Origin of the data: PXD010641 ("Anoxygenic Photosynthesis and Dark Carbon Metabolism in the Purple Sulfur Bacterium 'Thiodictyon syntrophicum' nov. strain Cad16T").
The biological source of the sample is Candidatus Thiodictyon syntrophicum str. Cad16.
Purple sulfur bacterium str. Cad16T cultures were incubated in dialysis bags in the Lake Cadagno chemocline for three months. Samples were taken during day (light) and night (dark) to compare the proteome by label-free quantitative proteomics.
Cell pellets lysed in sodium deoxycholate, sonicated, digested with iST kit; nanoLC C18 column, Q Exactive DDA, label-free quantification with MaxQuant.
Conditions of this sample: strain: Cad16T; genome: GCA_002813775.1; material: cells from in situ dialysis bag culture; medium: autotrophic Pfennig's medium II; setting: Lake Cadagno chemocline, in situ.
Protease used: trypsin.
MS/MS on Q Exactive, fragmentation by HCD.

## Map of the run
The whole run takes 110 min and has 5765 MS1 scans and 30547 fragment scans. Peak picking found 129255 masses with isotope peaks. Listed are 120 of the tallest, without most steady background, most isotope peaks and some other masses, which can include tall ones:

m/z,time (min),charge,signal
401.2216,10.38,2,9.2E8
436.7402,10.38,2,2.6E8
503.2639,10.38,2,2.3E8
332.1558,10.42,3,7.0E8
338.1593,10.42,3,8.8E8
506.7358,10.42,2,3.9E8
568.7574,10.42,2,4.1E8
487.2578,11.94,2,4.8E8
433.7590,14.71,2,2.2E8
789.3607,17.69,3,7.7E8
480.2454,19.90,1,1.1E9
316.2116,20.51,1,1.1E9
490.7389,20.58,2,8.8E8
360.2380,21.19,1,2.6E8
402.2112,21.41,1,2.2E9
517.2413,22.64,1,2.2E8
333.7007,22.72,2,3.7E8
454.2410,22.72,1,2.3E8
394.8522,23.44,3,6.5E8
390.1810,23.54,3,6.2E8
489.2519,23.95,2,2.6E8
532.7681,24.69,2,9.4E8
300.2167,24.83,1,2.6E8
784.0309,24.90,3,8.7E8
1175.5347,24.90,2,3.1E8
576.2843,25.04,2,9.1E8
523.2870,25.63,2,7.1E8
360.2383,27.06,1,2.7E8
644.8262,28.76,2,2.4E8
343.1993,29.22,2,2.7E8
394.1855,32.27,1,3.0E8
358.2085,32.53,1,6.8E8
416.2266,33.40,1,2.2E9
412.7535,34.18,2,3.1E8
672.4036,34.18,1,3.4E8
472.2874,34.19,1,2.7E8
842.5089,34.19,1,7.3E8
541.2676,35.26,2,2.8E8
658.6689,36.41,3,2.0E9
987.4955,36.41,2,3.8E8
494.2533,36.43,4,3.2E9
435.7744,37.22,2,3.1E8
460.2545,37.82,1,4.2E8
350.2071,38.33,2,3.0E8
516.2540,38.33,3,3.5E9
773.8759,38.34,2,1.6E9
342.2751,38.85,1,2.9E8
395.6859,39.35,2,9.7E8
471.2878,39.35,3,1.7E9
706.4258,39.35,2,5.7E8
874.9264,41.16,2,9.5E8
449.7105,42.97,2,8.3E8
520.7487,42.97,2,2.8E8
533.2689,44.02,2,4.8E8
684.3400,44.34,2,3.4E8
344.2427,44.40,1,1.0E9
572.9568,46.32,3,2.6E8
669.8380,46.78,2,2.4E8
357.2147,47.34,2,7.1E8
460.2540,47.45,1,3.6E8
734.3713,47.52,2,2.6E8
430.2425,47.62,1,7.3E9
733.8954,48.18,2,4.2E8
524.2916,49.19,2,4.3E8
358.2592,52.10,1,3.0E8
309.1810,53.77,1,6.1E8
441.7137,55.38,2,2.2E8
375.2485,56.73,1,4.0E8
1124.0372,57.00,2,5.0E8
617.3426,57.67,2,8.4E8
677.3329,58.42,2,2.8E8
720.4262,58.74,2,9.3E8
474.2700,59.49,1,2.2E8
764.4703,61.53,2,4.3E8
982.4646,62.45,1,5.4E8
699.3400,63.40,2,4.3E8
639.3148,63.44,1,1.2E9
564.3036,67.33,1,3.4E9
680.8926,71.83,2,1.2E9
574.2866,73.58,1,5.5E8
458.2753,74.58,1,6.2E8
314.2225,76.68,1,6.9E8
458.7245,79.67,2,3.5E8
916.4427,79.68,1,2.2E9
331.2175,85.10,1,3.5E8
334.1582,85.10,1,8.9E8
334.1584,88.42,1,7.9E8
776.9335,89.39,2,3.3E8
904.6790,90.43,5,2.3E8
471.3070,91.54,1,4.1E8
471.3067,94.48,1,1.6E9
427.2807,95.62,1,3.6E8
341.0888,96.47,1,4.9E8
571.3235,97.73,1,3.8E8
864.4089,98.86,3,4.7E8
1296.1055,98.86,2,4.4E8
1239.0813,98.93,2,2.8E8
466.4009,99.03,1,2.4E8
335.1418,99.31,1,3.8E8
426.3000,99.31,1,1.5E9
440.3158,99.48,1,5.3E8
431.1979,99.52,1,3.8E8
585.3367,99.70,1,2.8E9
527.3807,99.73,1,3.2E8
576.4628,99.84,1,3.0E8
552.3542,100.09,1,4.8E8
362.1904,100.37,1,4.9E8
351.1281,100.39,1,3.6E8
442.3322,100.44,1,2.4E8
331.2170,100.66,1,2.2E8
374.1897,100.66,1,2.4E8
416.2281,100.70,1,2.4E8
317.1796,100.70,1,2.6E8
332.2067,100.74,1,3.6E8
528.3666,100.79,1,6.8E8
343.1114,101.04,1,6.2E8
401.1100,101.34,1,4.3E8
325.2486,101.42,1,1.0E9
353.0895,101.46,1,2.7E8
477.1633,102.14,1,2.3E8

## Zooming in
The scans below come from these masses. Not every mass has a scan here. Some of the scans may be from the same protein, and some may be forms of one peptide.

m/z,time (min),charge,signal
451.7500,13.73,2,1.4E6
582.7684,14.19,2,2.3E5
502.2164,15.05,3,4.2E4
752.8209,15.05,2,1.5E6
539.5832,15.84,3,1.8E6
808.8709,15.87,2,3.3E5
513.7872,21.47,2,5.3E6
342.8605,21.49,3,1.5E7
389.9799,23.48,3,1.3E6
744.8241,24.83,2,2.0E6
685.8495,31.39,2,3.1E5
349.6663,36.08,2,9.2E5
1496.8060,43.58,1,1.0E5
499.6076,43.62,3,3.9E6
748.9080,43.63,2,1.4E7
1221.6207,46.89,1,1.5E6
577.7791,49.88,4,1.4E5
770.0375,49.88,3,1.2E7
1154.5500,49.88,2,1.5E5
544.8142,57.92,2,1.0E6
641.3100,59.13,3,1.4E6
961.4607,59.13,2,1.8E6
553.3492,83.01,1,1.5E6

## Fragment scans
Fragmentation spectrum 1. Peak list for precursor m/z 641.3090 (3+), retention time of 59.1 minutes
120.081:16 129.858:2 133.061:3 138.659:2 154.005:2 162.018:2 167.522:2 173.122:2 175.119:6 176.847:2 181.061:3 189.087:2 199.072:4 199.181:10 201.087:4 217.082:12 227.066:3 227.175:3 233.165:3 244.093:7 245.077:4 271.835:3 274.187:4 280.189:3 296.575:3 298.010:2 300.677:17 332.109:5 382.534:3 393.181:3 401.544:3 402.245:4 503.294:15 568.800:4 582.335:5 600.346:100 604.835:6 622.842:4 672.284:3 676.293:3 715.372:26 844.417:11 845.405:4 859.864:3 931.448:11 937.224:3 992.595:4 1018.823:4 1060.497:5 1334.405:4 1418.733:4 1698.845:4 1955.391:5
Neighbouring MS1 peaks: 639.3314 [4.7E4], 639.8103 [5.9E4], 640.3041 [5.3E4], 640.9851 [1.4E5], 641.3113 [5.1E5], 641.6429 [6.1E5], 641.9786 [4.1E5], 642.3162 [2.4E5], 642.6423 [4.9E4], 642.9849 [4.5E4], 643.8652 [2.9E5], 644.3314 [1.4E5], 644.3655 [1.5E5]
Ions assigned: 175.119 y1; 274.187 y2; 402.245 y3; 503.294 y4; 600.346 y5; 300.677 y5^2; 715.372 y6; 844.417 y7; 931.448 y8; 1060.497 y9; 227.175 b2; 582.335 y5-H2O; 845.405 b8-NH3; 199.181 a2; 189.087 internal ES-CO; 199.072 internal ES-H2O; 201.087 internal AE; 217.082 internal ES; 227.066 internal ED-H2O; 244.093 internal DQ; 245.077 internal ED; 332.109 internal SED; 120.081 F immonium
ID: LLDQSSFAESEDPTQVR - very high
Protein: Uncharacterized protein (THSYN_24145, A0A2K8UF58, Candidatus Thiodictyon)

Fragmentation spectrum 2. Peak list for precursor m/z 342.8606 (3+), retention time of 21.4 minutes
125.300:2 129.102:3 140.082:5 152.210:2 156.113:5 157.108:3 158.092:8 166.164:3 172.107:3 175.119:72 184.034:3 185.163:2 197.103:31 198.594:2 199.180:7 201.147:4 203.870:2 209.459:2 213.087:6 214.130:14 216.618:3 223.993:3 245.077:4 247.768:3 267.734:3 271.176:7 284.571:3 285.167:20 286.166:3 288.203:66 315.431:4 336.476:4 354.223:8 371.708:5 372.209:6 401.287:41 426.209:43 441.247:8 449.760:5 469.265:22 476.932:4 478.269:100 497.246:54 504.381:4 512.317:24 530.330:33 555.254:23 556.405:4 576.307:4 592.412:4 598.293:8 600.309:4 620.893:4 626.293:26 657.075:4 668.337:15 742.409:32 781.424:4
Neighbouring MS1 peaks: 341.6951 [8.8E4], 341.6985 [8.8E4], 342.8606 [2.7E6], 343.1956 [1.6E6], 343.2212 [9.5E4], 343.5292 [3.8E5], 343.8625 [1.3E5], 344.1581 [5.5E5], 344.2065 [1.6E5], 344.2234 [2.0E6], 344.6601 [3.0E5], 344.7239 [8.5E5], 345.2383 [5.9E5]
Ions assigned: 175.119 y1; 288.203 y2; 401.287 y3; 201.147 y3^2; 530.330 y4; 742.409 y6; 371.708 y6^2; 449.760 y7^2; 478.269 y8^2; 285.167 b3; 497.246 b5; 626.293 b6; 157.108 y1-H2O; 158.092 y1-NH3; 271.176 y2-NH3; 512.317 y4-H2O; 441.247 y7-NH3^2; 469.265 y8-H2O^2; 598.293 a6; 213.087 internal PD; 214.130 internal GR; 245.077 internal DE; 426.209 internal GRPD
ID: AGRPDELIR - very high
Protein: Adenylyl-sulfate reductase subunit beta (THSYN_16395, A0A2K8U9W0, Candidatus Thiodictyon)

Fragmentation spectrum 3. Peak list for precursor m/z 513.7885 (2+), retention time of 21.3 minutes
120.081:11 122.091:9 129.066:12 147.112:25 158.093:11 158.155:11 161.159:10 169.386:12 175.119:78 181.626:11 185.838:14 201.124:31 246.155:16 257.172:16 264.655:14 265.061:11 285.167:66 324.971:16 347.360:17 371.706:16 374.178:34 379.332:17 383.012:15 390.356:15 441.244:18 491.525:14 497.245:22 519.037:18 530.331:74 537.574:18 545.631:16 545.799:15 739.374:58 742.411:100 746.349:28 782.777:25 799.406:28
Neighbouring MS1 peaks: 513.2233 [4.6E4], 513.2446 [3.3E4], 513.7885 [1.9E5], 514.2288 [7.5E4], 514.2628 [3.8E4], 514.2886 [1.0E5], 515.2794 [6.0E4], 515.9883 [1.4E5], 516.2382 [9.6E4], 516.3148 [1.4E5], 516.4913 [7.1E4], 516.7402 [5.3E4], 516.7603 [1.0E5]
Same neutral mass as scan 2, in a different charge state and at about the same time. The peaks in common include scan 2's b3, b5, y1, y4, y6 and y6^2.
Ions assigned: 175.119 y1; 530.331 y4; 742.411 y6; 371.706 y6^2; 129.066 b2; 285.167 b3; 497.245 b5; 739.374 b7; 158.093 y1-NH3; 441.244 y7-NH3^2; 257.172 a3
ID: AGRPDELIR - very high
Protein: Adenylyl-sulfate reductase subunit beta (THSYN_16395, A0A2K8U9W0, Candidatus Thiodictyon)

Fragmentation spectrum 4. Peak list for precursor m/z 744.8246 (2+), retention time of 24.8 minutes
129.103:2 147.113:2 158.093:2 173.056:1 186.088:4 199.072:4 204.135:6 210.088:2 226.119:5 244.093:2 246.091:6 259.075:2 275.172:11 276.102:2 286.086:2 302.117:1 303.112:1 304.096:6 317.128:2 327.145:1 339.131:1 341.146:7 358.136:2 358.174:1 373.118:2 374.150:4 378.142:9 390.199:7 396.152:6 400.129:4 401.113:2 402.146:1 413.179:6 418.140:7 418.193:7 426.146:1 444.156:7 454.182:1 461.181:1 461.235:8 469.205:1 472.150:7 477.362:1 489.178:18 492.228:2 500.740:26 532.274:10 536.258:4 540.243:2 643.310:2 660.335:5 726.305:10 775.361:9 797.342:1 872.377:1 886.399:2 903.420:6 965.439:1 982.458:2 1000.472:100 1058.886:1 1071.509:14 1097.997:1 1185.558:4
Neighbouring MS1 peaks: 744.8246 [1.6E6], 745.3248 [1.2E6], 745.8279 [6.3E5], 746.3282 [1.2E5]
Ions assigned: 147.113 y1; 204.135 y2; 275.172 y3; 390.199 y4; 461.235 y5; 532.274 y6; 660.335 y7; 775.361 y8; 903.420 y9; 1000.472 y10; 500.740 y10^2; 1071.509 y11; 536.258 y11^2; 1185.558 y12; 173.056 b2; 304.096 b3; 418.140 b4; 489.178 b5; 129.103 y1-H2O; 643.310 y7-NH3; 886.399 y9-NH3; 982.458 y10-H2O; 492.228 y10-NH3^2; 286.086 b3-H2O; 400.129 b4-H2O; 401.113 b4-NH3; 472.150 b5-NH3; 276.102 a3; 461.181 a5; 158.093 internal NA-CO; 186.088 internal NA; 226.119 internal PQ; 244.093 internal QD; 246.091 internal MN; 303.112 internal GMN; 317.128 internal MNA; 341.146 internal PQD; 374.150 internal GMNA; 469.205 internal PQDQ; 540.243 internal PQDQA
ID: DGMNAPQDQAADAGK - very high
Protein: Uncharacterized protein (THSYN_24145, A0A2K8UF58, Candidatus Thiodictyon)

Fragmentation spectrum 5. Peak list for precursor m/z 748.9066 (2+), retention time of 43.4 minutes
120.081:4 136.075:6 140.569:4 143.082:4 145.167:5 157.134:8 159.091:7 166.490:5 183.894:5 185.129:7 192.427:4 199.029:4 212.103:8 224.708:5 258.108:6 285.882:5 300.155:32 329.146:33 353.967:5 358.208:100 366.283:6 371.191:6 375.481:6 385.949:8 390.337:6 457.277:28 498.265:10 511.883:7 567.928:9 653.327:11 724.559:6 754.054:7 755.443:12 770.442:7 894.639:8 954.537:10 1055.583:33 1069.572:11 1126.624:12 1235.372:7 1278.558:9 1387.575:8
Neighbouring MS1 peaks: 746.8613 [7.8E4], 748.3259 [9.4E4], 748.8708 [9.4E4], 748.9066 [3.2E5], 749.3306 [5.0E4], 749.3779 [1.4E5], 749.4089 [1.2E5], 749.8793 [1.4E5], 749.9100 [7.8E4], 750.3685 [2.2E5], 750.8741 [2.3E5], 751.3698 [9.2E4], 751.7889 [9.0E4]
Ions assigned: 358.208 y3; 457.277 y4; 755.443 y8; 954.537 y11; 1055.583 y12; 1126.624 y13; 185.129 b2; 300.155 b3; 371.191 b4; 653.327 b8-H2O; 157.134 a2; 143.082 internal AA; 212.103 internal PN; 258.108 internal DAA
ID: ALDAATGAAGAAVVPNK - very high
Protein: Uncharacterized protein (THSYN_24145, A0A2K8UF58, Candidatus Thiodictyon)

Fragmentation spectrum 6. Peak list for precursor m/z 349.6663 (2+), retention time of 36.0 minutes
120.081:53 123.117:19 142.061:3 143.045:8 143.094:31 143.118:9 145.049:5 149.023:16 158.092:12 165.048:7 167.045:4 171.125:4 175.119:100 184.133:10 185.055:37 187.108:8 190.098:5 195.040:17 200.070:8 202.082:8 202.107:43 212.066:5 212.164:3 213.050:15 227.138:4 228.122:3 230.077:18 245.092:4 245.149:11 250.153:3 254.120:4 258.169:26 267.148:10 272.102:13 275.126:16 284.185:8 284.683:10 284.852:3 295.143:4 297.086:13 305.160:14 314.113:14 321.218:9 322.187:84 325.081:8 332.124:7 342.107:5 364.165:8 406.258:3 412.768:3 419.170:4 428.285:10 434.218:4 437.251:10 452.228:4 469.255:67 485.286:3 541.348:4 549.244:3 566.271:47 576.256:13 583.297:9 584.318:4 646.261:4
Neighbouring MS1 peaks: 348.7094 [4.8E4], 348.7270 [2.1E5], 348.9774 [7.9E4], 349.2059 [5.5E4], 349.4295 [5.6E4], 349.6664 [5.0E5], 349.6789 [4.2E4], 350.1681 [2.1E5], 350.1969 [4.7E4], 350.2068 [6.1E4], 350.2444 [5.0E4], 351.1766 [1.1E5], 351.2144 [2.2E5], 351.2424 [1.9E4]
Ions assigned: no assignments
ID: none found

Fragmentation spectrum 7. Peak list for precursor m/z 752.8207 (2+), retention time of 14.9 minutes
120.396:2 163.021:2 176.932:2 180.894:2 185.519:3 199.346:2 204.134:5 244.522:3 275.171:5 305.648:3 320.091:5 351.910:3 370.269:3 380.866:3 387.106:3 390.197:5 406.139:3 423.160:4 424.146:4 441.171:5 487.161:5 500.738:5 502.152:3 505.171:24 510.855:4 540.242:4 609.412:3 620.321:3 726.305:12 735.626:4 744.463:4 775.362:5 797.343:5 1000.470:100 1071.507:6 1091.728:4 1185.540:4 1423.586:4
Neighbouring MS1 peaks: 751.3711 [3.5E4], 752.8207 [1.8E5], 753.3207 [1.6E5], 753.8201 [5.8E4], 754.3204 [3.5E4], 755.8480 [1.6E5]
Compared with scan 4, this peptide measures about 15.99 Da heavier. Shared peaks include scan 4's y2, y3, y4, y8, y10, y10^2, y11 and y12. Shifted by that mass: scan 4's b3 to 320.091, b5 to 505.171.
Ions assigned: 204.134 y2; 275.171 y3; 390.197 y4; 775.362 y8; 1000.470 y10; 500.738 y10^2; 1071.507 y11; 1185.540 y12; 320.091 b3; 505.171 b5; 441.171 b5-CH4SO; 487.161 b5-H2O; 540.242 internal PQDQA
ID: DGM[Oxidation]NAPQDQAADAGK - very high
Protein: Uncharacterized protein (THSYN_24145, A0A2K8UF58, Candidatus Thiodictyon)

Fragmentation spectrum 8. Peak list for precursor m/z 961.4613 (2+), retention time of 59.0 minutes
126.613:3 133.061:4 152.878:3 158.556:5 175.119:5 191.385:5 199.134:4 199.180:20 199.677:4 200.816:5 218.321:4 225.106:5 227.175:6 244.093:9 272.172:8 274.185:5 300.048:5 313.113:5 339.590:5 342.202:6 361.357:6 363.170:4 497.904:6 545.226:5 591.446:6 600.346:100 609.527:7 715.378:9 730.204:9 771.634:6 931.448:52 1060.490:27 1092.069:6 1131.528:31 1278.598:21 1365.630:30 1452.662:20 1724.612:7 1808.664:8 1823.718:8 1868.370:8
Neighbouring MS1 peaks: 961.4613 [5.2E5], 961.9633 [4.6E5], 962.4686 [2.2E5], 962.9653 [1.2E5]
The same neutral mass as scan 1, at another charge and at about the same time. The peaks in common include that scan's b2, y1, y2, y5, y6, y8 and y9.
Ions assigned: 175.119 y1; 274.185 y2; 600.346 y5; 715.378 y6; 931.448 y8; 1060.490 y9; 1131.528 y10; 1278.598 y11; 1365.630 y12; 1452.662 y13; 227.175 b2; 342.202 b3; 199.180 a2; 244.093 internal DQ
ID: LLDQSSFAESEDPTQVR - very high
Protein: Uncharacterized protein (THSYN_24145, A0A2K8UF58, Candidatus Thiodictyon)

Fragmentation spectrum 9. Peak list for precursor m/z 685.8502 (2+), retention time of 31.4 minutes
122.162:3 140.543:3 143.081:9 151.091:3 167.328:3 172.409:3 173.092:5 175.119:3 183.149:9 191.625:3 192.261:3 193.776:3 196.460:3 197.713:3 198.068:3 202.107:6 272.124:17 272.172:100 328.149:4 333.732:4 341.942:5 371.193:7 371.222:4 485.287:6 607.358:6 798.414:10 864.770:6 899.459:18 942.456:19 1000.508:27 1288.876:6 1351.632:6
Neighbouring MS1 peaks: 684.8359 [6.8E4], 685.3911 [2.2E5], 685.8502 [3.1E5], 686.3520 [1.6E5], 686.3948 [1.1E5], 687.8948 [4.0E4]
Ions assigned: 175.119 y1; 272.172 y2; 798.414 y8; 899.459 y9; 1000.508 y10; 143.081 b2; 272.124 b3; 371.193 b4
ID: AAEVTTGGVTPDPR - very high
Protein: Phytochrome chromophore attachment site domain-containing protein (THSYN_20990, A0A2K8UC44, Candidatus Thiodictyon)

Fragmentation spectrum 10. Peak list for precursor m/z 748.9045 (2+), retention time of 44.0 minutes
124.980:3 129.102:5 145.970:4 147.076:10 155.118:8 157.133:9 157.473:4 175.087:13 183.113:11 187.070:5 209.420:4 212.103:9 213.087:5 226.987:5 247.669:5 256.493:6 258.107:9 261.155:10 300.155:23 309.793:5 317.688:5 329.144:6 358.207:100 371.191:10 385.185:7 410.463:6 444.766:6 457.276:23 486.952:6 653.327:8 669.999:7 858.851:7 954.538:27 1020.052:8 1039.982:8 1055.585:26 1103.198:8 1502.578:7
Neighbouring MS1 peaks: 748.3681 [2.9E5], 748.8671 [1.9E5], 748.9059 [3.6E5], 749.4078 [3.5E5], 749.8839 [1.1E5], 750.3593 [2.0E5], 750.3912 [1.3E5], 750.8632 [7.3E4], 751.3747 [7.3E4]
Same precursor as scan 5. Shared peaks include scan 5's b3, b4, y3, y4, y11 and y12.
Ions assigned: 261.155 y2; 358.207 y3; 457.276 y4; 954.538 y11; 1055.585 y12; 300.155 b3; 371.191 b4; 129.102 y1-H2O; 653.327 b8-H2O; 157.133 a2; 187.070 internal DA; 212.103 internal PN; 258.107 internal DAA
ID: ALDAATGAAGAAVVPNK - high
Protein: Uncharacterized protein (THSYN_24145, A0A2K8UF58, Candidatus Thiodictyon)

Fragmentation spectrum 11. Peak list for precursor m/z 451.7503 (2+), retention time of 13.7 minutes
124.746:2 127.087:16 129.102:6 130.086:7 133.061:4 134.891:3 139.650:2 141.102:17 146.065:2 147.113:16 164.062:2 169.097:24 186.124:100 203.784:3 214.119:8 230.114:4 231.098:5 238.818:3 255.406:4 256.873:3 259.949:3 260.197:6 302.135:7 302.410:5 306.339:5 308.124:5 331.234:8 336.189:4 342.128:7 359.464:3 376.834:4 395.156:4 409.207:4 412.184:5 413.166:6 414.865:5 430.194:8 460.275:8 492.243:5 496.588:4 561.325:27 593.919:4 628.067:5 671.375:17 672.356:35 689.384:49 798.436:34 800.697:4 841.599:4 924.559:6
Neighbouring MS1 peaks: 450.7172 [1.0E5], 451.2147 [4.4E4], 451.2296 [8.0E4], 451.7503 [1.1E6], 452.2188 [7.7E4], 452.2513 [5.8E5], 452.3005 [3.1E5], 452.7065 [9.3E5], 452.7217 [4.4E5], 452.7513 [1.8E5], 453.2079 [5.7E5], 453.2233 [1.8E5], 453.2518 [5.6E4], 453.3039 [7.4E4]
Ions assigned: 147.113 y1; 260.197 y2; 331.234 y3; 460.275 y4; 561.325 y5; 689.384 y6; 214.119 b2; 129.102 y1-H2O; 130.086 y1-NH3; 671.375 y6-H2O; 672.356 y6-NH3; 336.189 y6-H2O^2; 186.124 a2; 230.114 internal QT; 231.098 internal TE; 302.135 internal TEA; 430.194 internal QTEA
ID: NVQTEAIK - very high
Protein: EF-hand domain-containing protein (THSYN_09540, A0A2K8U6F8, Candidatus Thiodictyon)

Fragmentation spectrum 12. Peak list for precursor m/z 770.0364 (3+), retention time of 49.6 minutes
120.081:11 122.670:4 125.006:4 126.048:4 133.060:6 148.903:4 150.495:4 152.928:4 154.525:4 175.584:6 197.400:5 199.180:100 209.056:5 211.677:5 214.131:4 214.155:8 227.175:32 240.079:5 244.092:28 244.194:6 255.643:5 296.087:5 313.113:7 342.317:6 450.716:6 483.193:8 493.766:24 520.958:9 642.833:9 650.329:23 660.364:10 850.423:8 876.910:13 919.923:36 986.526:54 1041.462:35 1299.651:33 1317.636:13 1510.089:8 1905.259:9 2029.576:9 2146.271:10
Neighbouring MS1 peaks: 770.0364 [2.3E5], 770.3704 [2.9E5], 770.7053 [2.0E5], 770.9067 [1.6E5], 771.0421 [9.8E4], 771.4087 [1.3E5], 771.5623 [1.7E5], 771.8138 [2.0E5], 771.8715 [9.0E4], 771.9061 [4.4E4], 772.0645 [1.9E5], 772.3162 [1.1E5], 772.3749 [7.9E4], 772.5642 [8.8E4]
Against scan 8, the neutral mass is about 386.18 Da heavier. Recurring here: scan 8's b2. Moved by the same mass: that scan's y2 to 660.364 (y5 here), y5 to 986.526 (y8 here), y8 to 1317.636 (y11 here).
Ions assigned: 660.364 y5; 986.526 y8; 493.766 y8^2; 1317.636 y11; 919.923 y16^2; 1041.462 y18^2; 227.175 b2; 199.180 a2; 244.092 internal DQ; 120.081 F immonium
ID: LLDQSSFAESEDPTQVREEK - high
Protein: Uncharacterized protein (THSYN_24145, A0A2K8UF58, Candidatus Thiodictyon)

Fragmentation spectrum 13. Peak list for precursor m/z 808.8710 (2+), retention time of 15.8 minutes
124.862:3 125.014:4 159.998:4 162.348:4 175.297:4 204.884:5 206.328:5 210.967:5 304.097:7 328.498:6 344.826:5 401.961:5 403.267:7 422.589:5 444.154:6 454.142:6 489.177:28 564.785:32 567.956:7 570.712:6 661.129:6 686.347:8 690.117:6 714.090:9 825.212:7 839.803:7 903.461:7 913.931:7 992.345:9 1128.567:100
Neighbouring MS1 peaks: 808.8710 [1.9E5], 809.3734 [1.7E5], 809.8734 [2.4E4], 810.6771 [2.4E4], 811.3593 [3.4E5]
Against scan 4, this peptide measures about 128.09 Da heavier. Shared peaks include scan 4's b3 and b5. Shifted by that mass, divided by the ion's charge: that scan's y3 to 403.267 (y4 here), y8 to 903.461 (y9 here), y10 to 1128.567 (y11 here), y10^2 to 564.785 (y11^2 here).
Ions assigned: 403.267 y4; 903.461 y9; 1128.567 y11; 564.785 y11^2; 304.097 b3; 489.177 b5
ID: DGMNAPQDQAADAGKK - high
Protein: Uncharacterized protein (THSYN_24145, A0A2K8UF58, Candidatus Thiodictyon)

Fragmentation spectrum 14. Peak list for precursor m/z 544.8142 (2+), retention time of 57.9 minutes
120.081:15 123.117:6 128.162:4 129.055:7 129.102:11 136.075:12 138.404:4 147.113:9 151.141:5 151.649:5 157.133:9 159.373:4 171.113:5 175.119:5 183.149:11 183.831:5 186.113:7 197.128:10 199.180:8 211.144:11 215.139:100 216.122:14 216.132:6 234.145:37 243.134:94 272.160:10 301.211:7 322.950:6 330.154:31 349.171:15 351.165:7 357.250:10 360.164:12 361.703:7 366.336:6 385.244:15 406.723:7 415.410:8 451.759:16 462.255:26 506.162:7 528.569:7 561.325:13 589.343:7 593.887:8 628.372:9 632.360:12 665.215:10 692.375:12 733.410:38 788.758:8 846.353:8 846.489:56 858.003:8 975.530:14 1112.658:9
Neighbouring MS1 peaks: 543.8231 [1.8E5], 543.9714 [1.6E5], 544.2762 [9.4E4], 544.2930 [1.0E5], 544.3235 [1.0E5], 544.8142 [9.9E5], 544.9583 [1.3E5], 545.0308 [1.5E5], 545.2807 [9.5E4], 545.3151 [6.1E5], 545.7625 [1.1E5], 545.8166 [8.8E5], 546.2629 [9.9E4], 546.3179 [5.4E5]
Ions assigned: 147.113 y1; 234.145 y2; 349.171 y3; 462.255 y4; 561.325 y5; 632.360 y6; 733.410 y7; 846.489 y8; 975.530 y9; 243.134 b2; 129.102 y1-H2O; 216.132 y2-H2O; 272.160 y5-H2O^2; 215.139 a2; 171.113 internal AV; 385.244 internal ITAV
ID: IEITAVIDSK - very high
Protein: Uncharacterized protein (THSYN_09960, A0A2K8U6N5, Candidatus Thiodictyon)

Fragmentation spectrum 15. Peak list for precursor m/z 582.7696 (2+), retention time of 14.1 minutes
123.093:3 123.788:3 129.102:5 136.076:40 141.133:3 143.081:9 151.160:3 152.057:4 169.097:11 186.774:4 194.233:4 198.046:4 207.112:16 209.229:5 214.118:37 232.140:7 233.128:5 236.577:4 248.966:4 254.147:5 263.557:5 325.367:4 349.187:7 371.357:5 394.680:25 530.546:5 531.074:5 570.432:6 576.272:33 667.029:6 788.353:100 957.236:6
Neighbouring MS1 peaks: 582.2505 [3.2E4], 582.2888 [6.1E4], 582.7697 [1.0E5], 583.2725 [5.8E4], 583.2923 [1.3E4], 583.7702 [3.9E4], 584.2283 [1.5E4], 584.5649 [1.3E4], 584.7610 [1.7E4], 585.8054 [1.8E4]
Ions assigned: 232.140 y2; 576.272 y5; 788.353 y7; 394.680 y7^2; 143.081 b2; 214.118 b3; 136.076 Y immonium
ID: AAAYPDQSEGR - very high
Protein: Glycosyltransferase 2-like domain-containing protein (THSYN_06740, A0A2K8U543, Candidatus Thiodictyon)

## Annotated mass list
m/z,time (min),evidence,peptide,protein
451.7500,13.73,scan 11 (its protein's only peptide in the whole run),NVQTEAIK,EF-hand domain-containing protein (A0A2K8U6F8) (rests on one peptide)
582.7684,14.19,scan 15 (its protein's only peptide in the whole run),AAAYPDQSEGR,Glycosyltransferase 2-like domain-containing protein (A0A2K8U543) (rests on one peptide)
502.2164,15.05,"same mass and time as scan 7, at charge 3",DGM[Oxidation]NAPQDQAADAGK,Uncharacterized protein (A0A2K8UF58)
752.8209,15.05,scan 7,DGM[Oxidation]NAPQDQAADAGK,Uncharacterized protein (A0A2K8UF58)
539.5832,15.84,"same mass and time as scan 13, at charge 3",DGMNAPQDQAADAGKK,Uncharacterized protein (A0A2K8UF58)
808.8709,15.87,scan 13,DGMNAPQDQAADAGKK,Uncharacterized protein (A0A2K8UF58)
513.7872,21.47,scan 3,AGRPDELIR,Adenylyl-sulfate reductase subunit beta (A0A2K8U9W0)
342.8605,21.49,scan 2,AGRPDELIR,Adenylyl-sulfate reductase subunit beta (A0A2K8U9W0)
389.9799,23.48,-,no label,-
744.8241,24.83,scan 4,DGMNAPQDQAADAGK,Uncharacterized protein (A0A2K8UF58)
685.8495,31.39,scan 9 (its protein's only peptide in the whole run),AAEVTTGGVTPDPR,Phytochrome chromophore attachment site domain-containing protein (A0A2K8UC44) (rests on one peptide)
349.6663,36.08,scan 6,no label,-
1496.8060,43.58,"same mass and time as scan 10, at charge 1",ALDAATGAAGAAVVPNK,Uncharacterized protein (A0A2K8UF58)
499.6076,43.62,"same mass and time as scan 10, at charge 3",ALDAATGAAGAAVVPNK,Uncharacterized protein (A0A2K8UF58)
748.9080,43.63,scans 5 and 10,ALDAATGAAGAAVVPNK,Uncharacterized protein (A0A2K8UF58)
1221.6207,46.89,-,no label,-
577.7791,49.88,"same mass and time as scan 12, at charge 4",LLDQSSFAESEDPTQVREEK,Uncharacterized protein (A0A2K8UF58)
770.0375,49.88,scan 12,LLDQSSFAESEDPTQVREEK,Uncharacterized protein (A0A2K8UF58)
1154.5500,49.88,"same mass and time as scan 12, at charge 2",LLDQSSFAESEDPTQVREEK,Uncharacterized protein (A0A2K8UF58)
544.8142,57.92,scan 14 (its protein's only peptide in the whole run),IEITAVIDSK,Uncharacterized protein (A0A2K8U6N5) (rests on one peptide)
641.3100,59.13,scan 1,LLDQSSFAESEDPTQVR,Uncharacterized protein (A0A2K8UF58)
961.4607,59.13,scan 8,LLDQSSFAESEDPTQVR,Uncharacterized protein (A0A2K8UF58)
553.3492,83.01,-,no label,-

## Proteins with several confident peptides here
- Scans 1, 4, 5, 7, 8, 10, 12 and 13: 5 peptides of Uncharacterized protein (THSYN_24145, A0A2K8UF58, Candidatus Thiodictyon). These scans cover residues 31-50, 56-71 and 77-93 of its 93 residues.